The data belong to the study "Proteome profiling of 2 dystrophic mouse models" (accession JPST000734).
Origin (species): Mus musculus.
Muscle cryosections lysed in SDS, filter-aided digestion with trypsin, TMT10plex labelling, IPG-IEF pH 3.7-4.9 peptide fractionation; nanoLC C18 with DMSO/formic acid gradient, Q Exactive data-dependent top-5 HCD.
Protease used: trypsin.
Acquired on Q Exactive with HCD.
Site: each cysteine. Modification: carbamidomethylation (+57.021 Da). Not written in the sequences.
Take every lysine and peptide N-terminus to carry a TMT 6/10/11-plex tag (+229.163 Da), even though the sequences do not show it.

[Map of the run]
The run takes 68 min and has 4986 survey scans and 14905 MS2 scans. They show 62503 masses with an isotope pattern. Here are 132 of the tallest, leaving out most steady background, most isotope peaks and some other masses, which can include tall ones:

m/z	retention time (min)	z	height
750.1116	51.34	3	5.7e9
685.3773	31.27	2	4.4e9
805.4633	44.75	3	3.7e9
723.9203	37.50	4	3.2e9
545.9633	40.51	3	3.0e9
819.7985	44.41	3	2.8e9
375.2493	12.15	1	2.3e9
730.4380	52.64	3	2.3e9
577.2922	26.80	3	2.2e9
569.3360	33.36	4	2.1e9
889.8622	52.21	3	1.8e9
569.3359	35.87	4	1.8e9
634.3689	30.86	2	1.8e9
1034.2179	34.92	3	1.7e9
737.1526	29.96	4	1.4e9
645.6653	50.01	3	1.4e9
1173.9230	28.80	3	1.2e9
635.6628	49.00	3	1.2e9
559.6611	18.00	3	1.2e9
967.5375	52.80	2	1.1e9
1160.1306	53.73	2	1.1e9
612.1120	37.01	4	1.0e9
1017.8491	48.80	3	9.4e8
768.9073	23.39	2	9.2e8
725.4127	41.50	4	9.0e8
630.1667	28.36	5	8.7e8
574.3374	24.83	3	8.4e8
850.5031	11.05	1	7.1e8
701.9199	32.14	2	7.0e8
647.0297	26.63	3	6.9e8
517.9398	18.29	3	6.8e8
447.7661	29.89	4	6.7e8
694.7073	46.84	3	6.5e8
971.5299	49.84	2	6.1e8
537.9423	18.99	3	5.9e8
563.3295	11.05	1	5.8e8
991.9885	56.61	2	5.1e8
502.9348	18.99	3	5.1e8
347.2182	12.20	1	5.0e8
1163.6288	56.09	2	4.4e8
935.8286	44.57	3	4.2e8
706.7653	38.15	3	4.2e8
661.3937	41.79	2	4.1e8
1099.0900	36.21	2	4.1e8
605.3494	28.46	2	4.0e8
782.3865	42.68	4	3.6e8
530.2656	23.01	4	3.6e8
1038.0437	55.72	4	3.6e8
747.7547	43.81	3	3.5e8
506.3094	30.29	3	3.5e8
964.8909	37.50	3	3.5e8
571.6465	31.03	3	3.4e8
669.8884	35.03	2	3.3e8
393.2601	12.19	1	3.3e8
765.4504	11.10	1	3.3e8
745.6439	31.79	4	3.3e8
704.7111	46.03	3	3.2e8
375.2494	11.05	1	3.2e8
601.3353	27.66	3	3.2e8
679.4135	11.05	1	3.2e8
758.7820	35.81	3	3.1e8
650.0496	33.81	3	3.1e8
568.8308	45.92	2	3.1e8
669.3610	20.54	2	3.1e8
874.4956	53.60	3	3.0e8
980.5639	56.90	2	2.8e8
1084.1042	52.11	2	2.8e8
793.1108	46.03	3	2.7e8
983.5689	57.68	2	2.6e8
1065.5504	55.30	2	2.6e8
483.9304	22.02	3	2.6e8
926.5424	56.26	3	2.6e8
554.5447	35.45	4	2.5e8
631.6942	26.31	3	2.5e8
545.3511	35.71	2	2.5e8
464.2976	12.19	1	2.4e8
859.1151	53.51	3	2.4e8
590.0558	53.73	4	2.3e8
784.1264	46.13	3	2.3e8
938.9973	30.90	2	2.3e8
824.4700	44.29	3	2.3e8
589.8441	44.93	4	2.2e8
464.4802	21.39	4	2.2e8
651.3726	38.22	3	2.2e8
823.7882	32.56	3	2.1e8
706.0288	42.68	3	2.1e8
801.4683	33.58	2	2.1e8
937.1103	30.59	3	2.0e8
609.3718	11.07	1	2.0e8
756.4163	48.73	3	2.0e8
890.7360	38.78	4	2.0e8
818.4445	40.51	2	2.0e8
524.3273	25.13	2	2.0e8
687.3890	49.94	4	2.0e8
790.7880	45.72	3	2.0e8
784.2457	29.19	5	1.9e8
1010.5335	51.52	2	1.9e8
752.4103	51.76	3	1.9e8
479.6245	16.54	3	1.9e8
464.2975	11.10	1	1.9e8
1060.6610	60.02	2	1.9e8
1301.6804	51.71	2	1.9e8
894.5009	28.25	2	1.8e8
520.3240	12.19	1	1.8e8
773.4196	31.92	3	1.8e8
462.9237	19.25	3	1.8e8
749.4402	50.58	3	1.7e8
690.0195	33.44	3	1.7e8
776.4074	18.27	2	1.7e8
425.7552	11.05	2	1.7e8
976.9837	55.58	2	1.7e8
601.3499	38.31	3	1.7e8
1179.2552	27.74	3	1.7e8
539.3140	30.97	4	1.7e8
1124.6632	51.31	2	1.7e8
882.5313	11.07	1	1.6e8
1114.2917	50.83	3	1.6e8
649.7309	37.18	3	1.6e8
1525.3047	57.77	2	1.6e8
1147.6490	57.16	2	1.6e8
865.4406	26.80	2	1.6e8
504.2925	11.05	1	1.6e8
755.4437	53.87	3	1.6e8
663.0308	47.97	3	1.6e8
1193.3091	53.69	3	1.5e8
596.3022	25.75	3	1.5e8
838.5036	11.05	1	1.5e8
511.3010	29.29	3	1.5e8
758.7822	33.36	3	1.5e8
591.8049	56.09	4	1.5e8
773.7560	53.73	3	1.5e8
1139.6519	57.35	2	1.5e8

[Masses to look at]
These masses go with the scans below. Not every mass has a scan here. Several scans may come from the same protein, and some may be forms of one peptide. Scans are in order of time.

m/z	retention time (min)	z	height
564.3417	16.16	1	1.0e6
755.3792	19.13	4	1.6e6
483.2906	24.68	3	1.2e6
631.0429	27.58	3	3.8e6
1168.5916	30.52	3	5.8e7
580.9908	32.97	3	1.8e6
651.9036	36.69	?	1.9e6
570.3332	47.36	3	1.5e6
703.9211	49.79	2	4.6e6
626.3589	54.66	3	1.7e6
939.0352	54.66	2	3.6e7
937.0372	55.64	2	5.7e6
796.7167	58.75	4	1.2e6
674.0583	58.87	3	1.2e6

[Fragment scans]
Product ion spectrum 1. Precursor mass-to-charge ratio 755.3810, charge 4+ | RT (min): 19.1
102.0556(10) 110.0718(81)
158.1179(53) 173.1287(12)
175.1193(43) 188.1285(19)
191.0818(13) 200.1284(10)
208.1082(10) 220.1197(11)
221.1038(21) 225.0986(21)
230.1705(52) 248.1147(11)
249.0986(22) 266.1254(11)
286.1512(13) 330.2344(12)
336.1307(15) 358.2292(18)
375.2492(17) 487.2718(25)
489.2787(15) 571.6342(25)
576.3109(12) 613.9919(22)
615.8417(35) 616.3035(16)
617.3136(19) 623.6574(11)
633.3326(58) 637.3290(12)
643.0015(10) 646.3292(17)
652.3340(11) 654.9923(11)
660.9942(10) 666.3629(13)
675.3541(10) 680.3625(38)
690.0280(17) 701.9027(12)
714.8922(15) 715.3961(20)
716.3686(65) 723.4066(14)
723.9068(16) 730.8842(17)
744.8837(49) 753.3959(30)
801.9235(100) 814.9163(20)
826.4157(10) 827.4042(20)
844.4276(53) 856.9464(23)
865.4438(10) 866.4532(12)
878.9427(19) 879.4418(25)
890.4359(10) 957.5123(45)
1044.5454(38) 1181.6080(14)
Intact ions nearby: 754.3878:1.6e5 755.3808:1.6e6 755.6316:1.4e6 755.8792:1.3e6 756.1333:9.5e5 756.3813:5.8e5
Proposed peptides:
1. QEEEQKEERQ(deam)HSLQM(ox)GSSVQR, 55%
2. QEEEQKEERQHSLQ(deam)M(ox)GSSVQR, 20%
3. QEEEQKEERQHSLQM(ox)GSSVQR picked at isotope +1, 5%
4. something else, 20%
From: Myomesin-3 (Myom3, A2ABU4)
Marked peaks for the first candidate: 110.07 imm(H), 716.37 y7-CH4SO, 633.33 y6, 844.43 y8-CH4SO, 230.17 tag ion, 744.88 b8^2+, 957.51 y9-CH4SO, 175.12 y1, 1044.55 y10-CH4SO, 680.36 b7^2+, 615.84 b6^2+, 487.27 b2, 879.44 b10-NH3^2+ isotope, 878.94 b10-NH3^2+, 358.23 b1, 489.28 y4, 1181.61 y11-CH4SO, 286.15 y2-NH3, 576.31 y5, 330.23 a1, 102.06 imm(E)

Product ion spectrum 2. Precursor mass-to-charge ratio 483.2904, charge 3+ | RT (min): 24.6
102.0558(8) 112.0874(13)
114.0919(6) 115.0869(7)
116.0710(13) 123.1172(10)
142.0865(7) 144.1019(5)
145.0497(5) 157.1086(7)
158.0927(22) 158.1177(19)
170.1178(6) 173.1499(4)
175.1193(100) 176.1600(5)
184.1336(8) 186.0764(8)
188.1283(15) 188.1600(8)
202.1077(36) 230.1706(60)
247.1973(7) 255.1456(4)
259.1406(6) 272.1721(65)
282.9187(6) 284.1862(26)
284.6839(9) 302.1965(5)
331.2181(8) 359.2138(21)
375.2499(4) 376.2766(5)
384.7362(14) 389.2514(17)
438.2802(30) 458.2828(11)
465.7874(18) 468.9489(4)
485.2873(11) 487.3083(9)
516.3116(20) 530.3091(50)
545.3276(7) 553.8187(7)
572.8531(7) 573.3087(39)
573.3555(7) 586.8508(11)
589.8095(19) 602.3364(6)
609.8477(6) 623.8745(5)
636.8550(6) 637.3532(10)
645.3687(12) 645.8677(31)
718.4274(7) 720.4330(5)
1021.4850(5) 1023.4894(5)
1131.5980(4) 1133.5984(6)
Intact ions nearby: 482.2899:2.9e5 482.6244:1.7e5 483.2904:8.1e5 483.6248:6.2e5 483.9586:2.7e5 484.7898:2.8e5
Proposed peptides:
1. EVDKELTR, 99%
From: CST complex subunit CTC1 (Ctc1, Q5SUQ9)
Marked peaks: 175.12 y1, 230.17 tag ion, 530.31 b5^2+, 573.31 b3, 438.28 y5^2+, 158.09 y1-NH3, 359.21 b1, 465.79 b4^2+, 389.25 y3, 112.09 imm(R-NH3), 586.85 b6^2+, 458.28 b2, 102.06 imm(E), 331.22 a1, 545.33 y7^2+, 157.11 y1-H2O, 259.14 y2-NH3, 602.34 int. DKE

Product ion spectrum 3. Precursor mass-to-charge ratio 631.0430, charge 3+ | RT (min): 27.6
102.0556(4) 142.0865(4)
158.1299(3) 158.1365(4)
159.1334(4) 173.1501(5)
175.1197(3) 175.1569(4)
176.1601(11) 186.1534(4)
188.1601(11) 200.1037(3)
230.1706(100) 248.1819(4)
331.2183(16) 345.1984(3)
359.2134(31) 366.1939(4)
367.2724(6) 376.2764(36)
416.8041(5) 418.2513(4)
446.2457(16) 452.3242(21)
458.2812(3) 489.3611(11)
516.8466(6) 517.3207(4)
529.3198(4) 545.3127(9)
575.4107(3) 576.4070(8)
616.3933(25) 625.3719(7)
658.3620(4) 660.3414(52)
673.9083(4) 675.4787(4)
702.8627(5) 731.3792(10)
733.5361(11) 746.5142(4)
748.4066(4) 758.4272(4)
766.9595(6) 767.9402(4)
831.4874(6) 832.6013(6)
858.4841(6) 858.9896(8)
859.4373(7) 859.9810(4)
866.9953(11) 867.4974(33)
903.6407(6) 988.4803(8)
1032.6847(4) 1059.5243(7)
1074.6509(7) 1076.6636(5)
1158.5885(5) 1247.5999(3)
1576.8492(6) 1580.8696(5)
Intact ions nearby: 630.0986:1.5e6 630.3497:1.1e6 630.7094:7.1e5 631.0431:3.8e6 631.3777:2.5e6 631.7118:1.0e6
Proposed peptides:
1. ESVDAQEAVKK, 99%
From: Xin actin-binding repeat-containing protein 2 (Xirp2, Q4U4S6)
Marked peaks: 230.17 tag ion, 660.34 b4, 376.28 y1, 359.21 b1, 616.39 y7^2+, 452.32 y4^2+, 331.22 a1, 446.25 b2, 733.54 y2, 731.38 b5, 545.31 b3, 988.48 b7, 625.37 p-NH3^3+, 859.44 b6, 1059.52 b8, 766.96 y10^2+, 367.27 y2^2+, 903.64 y4, 516.85 y5^2+, 832.60 y3, 416.80 y3^2+, 1158.59 b9, 758.43 b10^2+, 418.25 a2, 102.06 imm(E), 517.32 a3, 1032.68 y5, 673.91 y8^2+, 200.10 int. AQ

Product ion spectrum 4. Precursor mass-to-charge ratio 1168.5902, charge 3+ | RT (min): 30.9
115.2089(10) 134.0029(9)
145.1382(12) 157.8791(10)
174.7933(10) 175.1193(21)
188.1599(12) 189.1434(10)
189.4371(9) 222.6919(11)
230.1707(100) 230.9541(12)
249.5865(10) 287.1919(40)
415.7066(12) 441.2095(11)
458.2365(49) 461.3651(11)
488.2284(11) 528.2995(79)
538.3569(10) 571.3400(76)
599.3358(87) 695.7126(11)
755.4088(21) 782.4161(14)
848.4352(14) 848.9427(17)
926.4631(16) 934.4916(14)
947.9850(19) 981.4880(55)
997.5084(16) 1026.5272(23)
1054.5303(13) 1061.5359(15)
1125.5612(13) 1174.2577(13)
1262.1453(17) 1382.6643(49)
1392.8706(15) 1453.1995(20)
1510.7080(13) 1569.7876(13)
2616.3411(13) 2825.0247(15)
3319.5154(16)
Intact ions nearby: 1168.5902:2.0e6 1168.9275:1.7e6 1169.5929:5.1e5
Proposed peptides:
1. GPSGAP(ox)GPDGNKGEAGAVGAP(ox)GSAGASGPGGLPGER, 35%
2. something else, 65%
From: Collagen alpha-2(I) chain (Col1a2, Q01149), if the peptide is right
Marked peaks: 230.17 tag ion, 599.34 b5, 528.30 b4, 571.34 a5, 981.49 b9, 458.24 y4, 1382.66 y16, 287.19 b1, 755.41 b12^2+, 175.12 y1, 1453.20 y31^2+, 947.99 b17^2+, 1262.15 y27^2+, 848.94 b14^2+ isotope, 997.51 y11, 926.46 y10, 1061.54 b20^2+, 782.42 y8, 848.44 b14^2+, 1054.53 y12, 1125.56 y13, 1510.71 y18, 441.21 y4-NH3

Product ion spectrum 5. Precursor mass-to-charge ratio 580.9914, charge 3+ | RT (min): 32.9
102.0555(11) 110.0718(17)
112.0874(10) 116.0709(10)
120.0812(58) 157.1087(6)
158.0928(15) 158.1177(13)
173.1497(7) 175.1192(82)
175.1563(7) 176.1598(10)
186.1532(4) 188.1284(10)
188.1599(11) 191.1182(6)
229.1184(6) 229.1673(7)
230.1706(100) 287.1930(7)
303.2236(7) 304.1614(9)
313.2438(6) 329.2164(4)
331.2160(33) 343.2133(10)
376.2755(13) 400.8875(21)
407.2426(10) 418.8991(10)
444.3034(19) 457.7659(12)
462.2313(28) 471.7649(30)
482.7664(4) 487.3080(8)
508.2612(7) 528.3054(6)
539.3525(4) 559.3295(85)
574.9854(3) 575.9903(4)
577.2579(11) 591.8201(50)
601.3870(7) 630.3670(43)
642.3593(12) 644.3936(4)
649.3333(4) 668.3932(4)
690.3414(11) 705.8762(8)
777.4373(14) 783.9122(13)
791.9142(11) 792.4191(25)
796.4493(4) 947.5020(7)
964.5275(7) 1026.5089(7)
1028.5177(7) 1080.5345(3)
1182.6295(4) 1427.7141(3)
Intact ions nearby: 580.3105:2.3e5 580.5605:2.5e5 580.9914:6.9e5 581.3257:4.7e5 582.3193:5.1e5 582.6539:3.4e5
Proposed peptides:
1. TLDAFSSEKER, 99%
From: Serine/threonine-protein phosphatase CPPED1 (Cpped1, Q8BFS6)
Marked peaks: 230.17 tag ion, 559.33 b3, 175.12 y1, 120.08 imm(F), 591.82 y8^2+, 630.37 b4, 331.22 b1, 444.30 b2, 158.09 y1-NH3, 777.44 b5, 102.06 imm(E), 112.09 imm(R-NH3), 304.16 y2, 705.88 y10^2+, 487.31 int. EK, 947.50 y6-NH3, 303.22 a1, 964.53 y6, 157.11 y1-H2O, 229.12 int. LD, 649.33 y9^2+, 1182.63 y8, 644.39 y3-NH3, 482.77 y6^2+, 574.99 p-H2O^3+, 1080.53 b8

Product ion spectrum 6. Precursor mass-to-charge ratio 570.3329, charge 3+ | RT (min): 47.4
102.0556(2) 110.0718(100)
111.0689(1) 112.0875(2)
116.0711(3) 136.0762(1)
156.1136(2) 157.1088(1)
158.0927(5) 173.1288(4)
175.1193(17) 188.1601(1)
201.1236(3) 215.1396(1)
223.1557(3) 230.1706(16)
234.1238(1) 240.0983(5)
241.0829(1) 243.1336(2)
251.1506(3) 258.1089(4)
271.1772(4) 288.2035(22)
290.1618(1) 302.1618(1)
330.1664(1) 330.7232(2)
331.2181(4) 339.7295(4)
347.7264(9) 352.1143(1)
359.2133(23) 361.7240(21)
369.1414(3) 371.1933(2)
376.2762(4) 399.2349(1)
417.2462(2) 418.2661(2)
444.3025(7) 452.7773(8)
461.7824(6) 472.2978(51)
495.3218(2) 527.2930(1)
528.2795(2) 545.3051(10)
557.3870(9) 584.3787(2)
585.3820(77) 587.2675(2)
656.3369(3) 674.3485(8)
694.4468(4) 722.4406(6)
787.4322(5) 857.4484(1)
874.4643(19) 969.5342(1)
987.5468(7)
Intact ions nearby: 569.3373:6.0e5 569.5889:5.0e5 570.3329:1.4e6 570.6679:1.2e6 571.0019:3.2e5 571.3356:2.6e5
Proposed peptides:
1. ELLHLSIEQEIR, 99%
From: Uveal autoantigen with coiled-coil domains and ankyrin repeats (Uaca, Q8CGB3)
Marked peaks: 110.07 imm(H), 585.38 b3, 472.30 b2, 359.21 b1, 288.20 y2, 361.72 b4^2+, 874.46 y7, 175.12 y1, 230.17 tag ion, 545.31 y4, 557.39 a3, 452.78 b6-H2O^2+, 674.35 y5, 987.55 y8, 444.30 a2, 461.78 b6^2+, 722.44 b4, 158.09 y1-NH3, 240.10 int. EQ-H2O, 787.43 y6, 173.13 int. LS-CO, 331.22 a1, 258.11 int. EQ, 694.45 a4, 271.18 y2-NH3, 223.16 int. LH-CO, 201.12 int. LS, 251.15 int. LH, 656.34 y5-H2O, 417.25 y3, 528.28 y4-NH3, 243.13 int. IE, 102.06 imm(E), 112.09 imm(R-NH3), 418.27 b5^2+, 371.19 int. IEQ, 969.53 y8-H2O, 527.29 y4-H2O, 215.14 int. IE-CO, 399.23 y3-H2O, 157.11 y1-H2O, 330.17 int. SIE

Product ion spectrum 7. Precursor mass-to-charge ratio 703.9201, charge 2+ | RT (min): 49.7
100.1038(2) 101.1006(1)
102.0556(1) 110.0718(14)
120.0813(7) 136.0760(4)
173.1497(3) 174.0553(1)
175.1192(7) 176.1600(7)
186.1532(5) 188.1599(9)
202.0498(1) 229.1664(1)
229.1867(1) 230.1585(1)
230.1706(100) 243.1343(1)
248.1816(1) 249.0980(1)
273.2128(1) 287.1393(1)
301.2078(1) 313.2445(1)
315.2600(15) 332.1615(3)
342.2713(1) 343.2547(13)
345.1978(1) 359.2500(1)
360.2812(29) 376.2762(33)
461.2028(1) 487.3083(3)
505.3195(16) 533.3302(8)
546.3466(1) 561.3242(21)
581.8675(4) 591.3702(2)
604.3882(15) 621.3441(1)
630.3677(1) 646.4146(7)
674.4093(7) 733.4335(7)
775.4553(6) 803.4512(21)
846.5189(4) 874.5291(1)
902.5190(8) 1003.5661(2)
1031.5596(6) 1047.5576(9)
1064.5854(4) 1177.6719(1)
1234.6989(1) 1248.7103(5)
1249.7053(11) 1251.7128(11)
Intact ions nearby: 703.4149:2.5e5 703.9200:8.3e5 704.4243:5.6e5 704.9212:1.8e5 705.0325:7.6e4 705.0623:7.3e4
Proposed peptides:
1. LW(diox)LEVEK, 90%
From: Myomesin-3 (Myom3, A2ABU4)
Marked peaks: 230.17 tag ion, 376.28 y1, 803.45 b4, 561.32 b2, 505.32 y2, 604.39 y3, 315.26 a1, 343.25 b1, 1047.56 y6-NH3, 902.52 b5, 533.33 a2, 674.41 b3, 646.41 a3, 733.43 y4, 775.46 a4, 1031.56 b6, 846.52 y5, 1064.59 y6, 487.31 y2-H2O, 332.16 int. W(diox)L, 1003.57 a6, 102.06 imm(E), 461.20 int. W(diox)LE, 874.53 a5, 359.25 y1-NH3, 243.13 int. LE

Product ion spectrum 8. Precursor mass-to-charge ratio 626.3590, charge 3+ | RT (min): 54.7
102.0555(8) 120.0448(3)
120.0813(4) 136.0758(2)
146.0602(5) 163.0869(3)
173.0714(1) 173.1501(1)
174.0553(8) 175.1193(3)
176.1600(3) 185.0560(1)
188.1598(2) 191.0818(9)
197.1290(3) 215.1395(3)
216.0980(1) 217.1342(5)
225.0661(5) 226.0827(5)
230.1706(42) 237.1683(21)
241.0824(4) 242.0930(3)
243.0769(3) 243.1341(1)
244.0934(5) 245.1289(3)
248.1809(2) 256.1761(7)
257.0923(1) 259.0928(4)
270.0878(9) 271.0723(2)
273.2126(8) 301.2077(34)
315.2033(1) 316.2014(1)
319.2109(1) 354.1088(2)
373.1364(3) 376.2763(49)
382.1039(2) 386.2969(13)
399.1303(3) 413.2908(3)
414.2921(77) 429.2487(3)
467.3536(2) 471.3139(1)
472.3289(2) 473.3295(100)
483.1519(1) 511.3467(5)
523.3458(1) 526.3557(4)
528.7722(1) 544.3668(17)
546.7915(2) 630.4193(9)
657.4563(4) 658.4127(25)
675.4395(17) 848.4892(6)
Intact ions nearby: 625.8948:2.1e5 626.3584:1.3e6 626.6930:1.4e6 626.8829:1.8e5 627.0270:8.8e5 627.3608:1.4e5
Proposed peptides:
1. ALPFW(kyn)NEEIAPK, 90%
From: Phosphoglycerate mutase 2 (Pgam2, O70250)
Marked peaks: 473.33 y2, 414.29 b2, 376.28 y1, 230.17 tag ion, 301.21 b1, 658.41 b4, 237.17 y2^2+, 544.37 y3, 386.30 a2, 630.42 a4, 273.21 a1, 102.06 imm(E), 848.49 b5, 217.13 int. PF-CO, 244.09 int. NE, 226.08 int. NE-H2O, 511.35 b3, 241.08 int. EE-H2O, 259.09 int. EE, 657.46 y4, 120.08 imm(F), 526.36 y3-H2O, 373.14 int. NEE, 215.14 int. EI-CO, 245.13 int. PF, 243.13 int. EI, 216.10 int. NE-CO

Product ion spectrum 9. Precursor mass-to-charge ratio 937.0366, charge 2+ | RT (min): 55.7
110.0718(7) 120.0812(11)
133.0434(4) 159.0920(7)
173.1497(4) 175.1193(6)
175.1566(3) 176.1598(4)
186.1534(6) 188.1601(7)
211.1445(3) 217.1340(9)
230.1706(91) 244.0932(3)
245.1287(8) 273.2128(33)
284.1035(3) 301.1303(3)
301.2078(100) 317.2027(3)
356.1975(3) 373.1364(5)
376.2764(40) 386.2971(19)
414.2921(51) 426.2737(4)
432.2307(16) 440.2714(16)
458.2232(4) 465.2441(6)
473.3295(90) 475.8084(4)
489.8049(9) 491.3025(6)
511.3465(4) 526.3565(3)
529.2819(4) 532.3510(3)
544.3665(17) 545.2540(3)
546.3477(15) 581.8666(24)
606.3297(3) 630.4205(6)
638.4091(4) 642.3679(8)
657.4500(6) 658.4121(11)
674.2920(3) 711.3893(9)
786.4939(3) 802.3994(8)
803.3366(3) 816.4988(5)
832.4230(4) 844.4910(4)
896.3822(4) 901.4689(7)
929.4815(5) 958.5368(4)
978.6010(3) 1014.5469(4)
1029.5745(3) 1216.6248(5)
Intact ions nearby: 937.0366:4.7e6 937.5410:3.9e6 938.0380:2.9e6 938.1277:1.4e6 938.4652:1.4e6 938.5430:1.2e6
Against scan 8, this peptide measures about 4.00 Da lighter. Shared peaks include scan 8's b1, b2, b3, b4, y1, y2, y3 and y4. Moved by the same mass: scan 8's b5 to 844.49.
Proposed peptides:
1. ALPFWNEEIAPK, 99%
From: Phosphoglycerate mutase 2 (Pgam2, O70250)
Marked peaks: 301.21 b1, 230.17 tag ion, 473.33 y2, 414.29 b2, 376.28 y1, 273.21 a1, 386.30 a2, 544.37 y3, 120.08 imm(F), 658.41 b4, 217.13 int. PF-CO, 245.13 int. PF, 159.09 imm(W), 630.42 a4, 657.45 y4, 1216.62 b8, 373.14 int. NEE, 816.50 a5, 958.54 b6, 844.49 b5, 511.35 b3, 301.13 int. WN, 244.09 int. NE, 786.49 y5, 803.34 int. PFWNEE, 526.36 y3-H2O, 211.14 int. LP, 674.29 int. PFWNE, 1029.57 y7, 545.25 int. PFWN

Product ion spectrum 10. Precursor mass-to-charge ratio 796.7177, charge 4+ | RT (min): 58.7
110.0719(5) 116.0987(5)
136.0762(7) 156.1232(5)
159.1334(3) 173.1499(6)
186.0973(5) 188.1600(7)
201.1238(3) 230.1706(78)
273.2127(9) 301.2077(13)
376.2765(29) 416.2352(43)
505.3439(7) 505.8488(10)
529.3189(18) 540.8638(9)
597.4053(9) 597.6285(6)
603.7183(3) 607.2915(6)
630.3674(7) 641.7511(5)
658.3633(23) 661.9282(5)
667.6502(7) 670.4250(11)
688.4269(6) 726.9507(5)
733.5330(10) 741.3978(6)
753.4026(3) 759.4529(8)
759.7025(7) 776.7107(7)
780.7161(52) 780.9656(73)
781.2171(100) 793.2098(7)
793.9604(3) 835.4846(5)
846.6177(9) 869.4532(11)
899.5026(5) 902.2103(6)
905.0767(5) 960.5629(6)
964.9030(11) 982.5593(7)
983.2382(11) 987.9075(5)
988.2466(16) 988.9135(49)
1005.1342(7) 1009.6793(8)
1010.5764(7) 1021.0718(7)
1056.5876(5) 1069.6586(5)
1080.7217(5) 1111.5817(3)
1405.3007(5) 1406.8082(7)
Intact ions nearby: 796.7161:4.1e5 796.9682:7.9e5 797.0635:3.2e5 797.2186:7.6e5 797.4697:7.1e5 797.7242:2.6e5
Proposed peptides:
1. ADLEM(ox)QIESLKEELAYLKK, 99%
From: Keratin, type I cytoskeletal 14 (Krt14, Q61781) (or a close relative), a common contaminant
Marked peaks: 781.22 p-CH4SO^4+ 2nd isotope, 230.17 tag ion, 780.97 p-CH4SO^4+ isotope, 780.72 p-CH4SO^4+, 416.24 b2, 376.28 y1, 658.36 b4, 529.32 b3, 301.21 b1, 670.43 y11^3+, 869.45 b6-CH4SO, 733.53 y2, 540.86 y5^2+, 597.41 y6^2+, 273.21 a1, 846.62 y3, 1009.68 y4, 136.08 imm(Y), 505.34 y4^2+, 1005.13 y11^2+, 630.37 a4, 741.40 b5-CH4SO, 1080.72 y5, 1069.66 y12^2+, 905.08 y9^2+, 661.93 y7^2+, 1111.58 b8-CH4SO, 603.72 y9^3+

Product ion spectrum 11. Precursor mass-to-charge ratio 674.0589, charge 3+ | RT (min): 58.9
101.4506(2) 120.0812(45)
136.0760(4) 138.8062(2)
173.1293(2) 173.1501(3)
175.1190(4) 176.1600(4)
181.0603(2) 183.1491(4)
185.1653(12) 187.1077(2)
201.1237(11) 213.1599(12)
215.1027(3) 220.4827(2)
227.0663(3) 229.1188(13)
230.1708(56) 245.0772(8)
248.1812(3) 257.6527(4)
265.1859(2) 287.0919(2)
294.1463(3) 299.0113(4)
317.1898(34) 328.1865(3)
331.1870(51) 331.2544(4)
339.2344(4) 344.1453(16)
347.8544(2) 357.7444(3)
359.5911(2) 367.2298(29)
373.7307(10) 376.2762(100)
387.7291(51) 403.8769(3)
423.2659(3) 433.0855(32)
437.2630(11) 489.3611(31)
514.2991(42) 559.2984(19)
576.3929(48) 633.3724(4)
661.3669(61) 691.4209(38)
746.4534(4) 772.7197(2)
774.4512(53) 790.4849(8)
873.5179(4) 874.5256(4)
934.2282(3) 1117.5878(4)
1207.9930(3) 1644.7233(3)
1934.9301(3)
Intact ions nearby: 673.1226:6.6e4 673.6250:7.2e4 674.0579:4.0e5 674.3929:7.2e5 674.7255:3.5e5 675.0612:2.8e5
Proposed peptides:
1. HFFLVEDLVDSLK, 99%
From: Reticulon-2 (Rtn2, O70622)
Marked peaks: 376.28 y1, 661.37 b3, 230.17 tag ion, 774.45 b4, 331.19 b3^2+, 387.73 b4^2+, 576.39 y3, 120.08 imm(F), 514.30 b2, 691.42 y4, 489.36 y2, 367.23 b1, 559.30 b7^2+, 344.15 int. VED, 229.12 int. VE, 185.17 int. LV-CO, 213.16 int. LV, 201.12 int. SL, 437.26 b5^2+, 245.08 int. ED, 790.48 y5, 1117.59 b7, 339.23 a1, 873.52 b5, 874.53 b5 isotope, 633.37 a3, 257.65 b2^2+, 746.45 a4, 227.07 int. ED-H2O, 215.10 int. VD, 328.19 int. DLV, 187.11 int. VD-CO, 173.13 int. SL-CO

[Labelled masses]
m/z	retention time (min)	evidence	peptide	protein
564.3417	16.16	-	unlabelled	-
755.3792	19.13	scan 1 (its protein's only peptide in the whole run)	QEEEQKEERQ(deam)HSLQM(ox)GSSVQR (uncertain)	Myom3 (rests on one peptide)
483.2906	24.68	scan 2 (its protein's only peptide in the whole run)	EVDKELTR	Ctc1 (rests on one peptide)
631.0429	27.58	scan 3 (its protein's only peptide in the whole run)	ESVDAQEAVKK	Xirp2 (rests on one peptide)
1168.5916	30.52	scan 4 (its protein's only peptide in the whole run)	GPSGAP(ox)GPDGNKGEAGAVGAP(ox)GSAGASGPGGLPGER (only a guess)	Col1a2, if the peptide is right (rests on one peptide)
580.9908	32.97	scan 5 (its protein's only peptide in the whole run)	TLDAFSSEKER	Cpped1 (rests on one peptide)
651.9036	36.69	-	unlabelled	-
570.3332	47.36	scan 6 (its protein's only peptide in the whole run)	ELLHLSIEQEIR	Uaca (rests on one peptide)
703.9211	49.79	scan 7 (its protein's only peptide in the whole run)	LW(diox)LEVEK	Myom3 (rests on one peptide)
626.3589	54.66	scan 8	ALPFW(kyn)NEEIAPK	Pgam2
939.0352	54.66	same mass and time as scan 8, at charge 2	ALPFW(kyn)NEEIAPK	Pgam2
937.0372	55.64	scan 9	ALPFWNEEIAPK	Pgam2
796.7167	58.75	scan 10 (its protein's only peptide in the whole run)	ADLEM(ox)QIESLKEELAYLKK	Krt14 (or a close relative), a contaminant (rests on one peptide)
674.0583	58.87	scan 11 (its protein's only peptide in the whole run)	HFFLVEDLVDSLK	Rtn2 (rests on one peptide)

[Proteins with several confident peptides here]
- Scans 1 and 7: 2 peptides of Myomesin-3 (Myom3, A2ABU4). These scans cover residues 28-48 and 1026-1032 of its 1439 residues.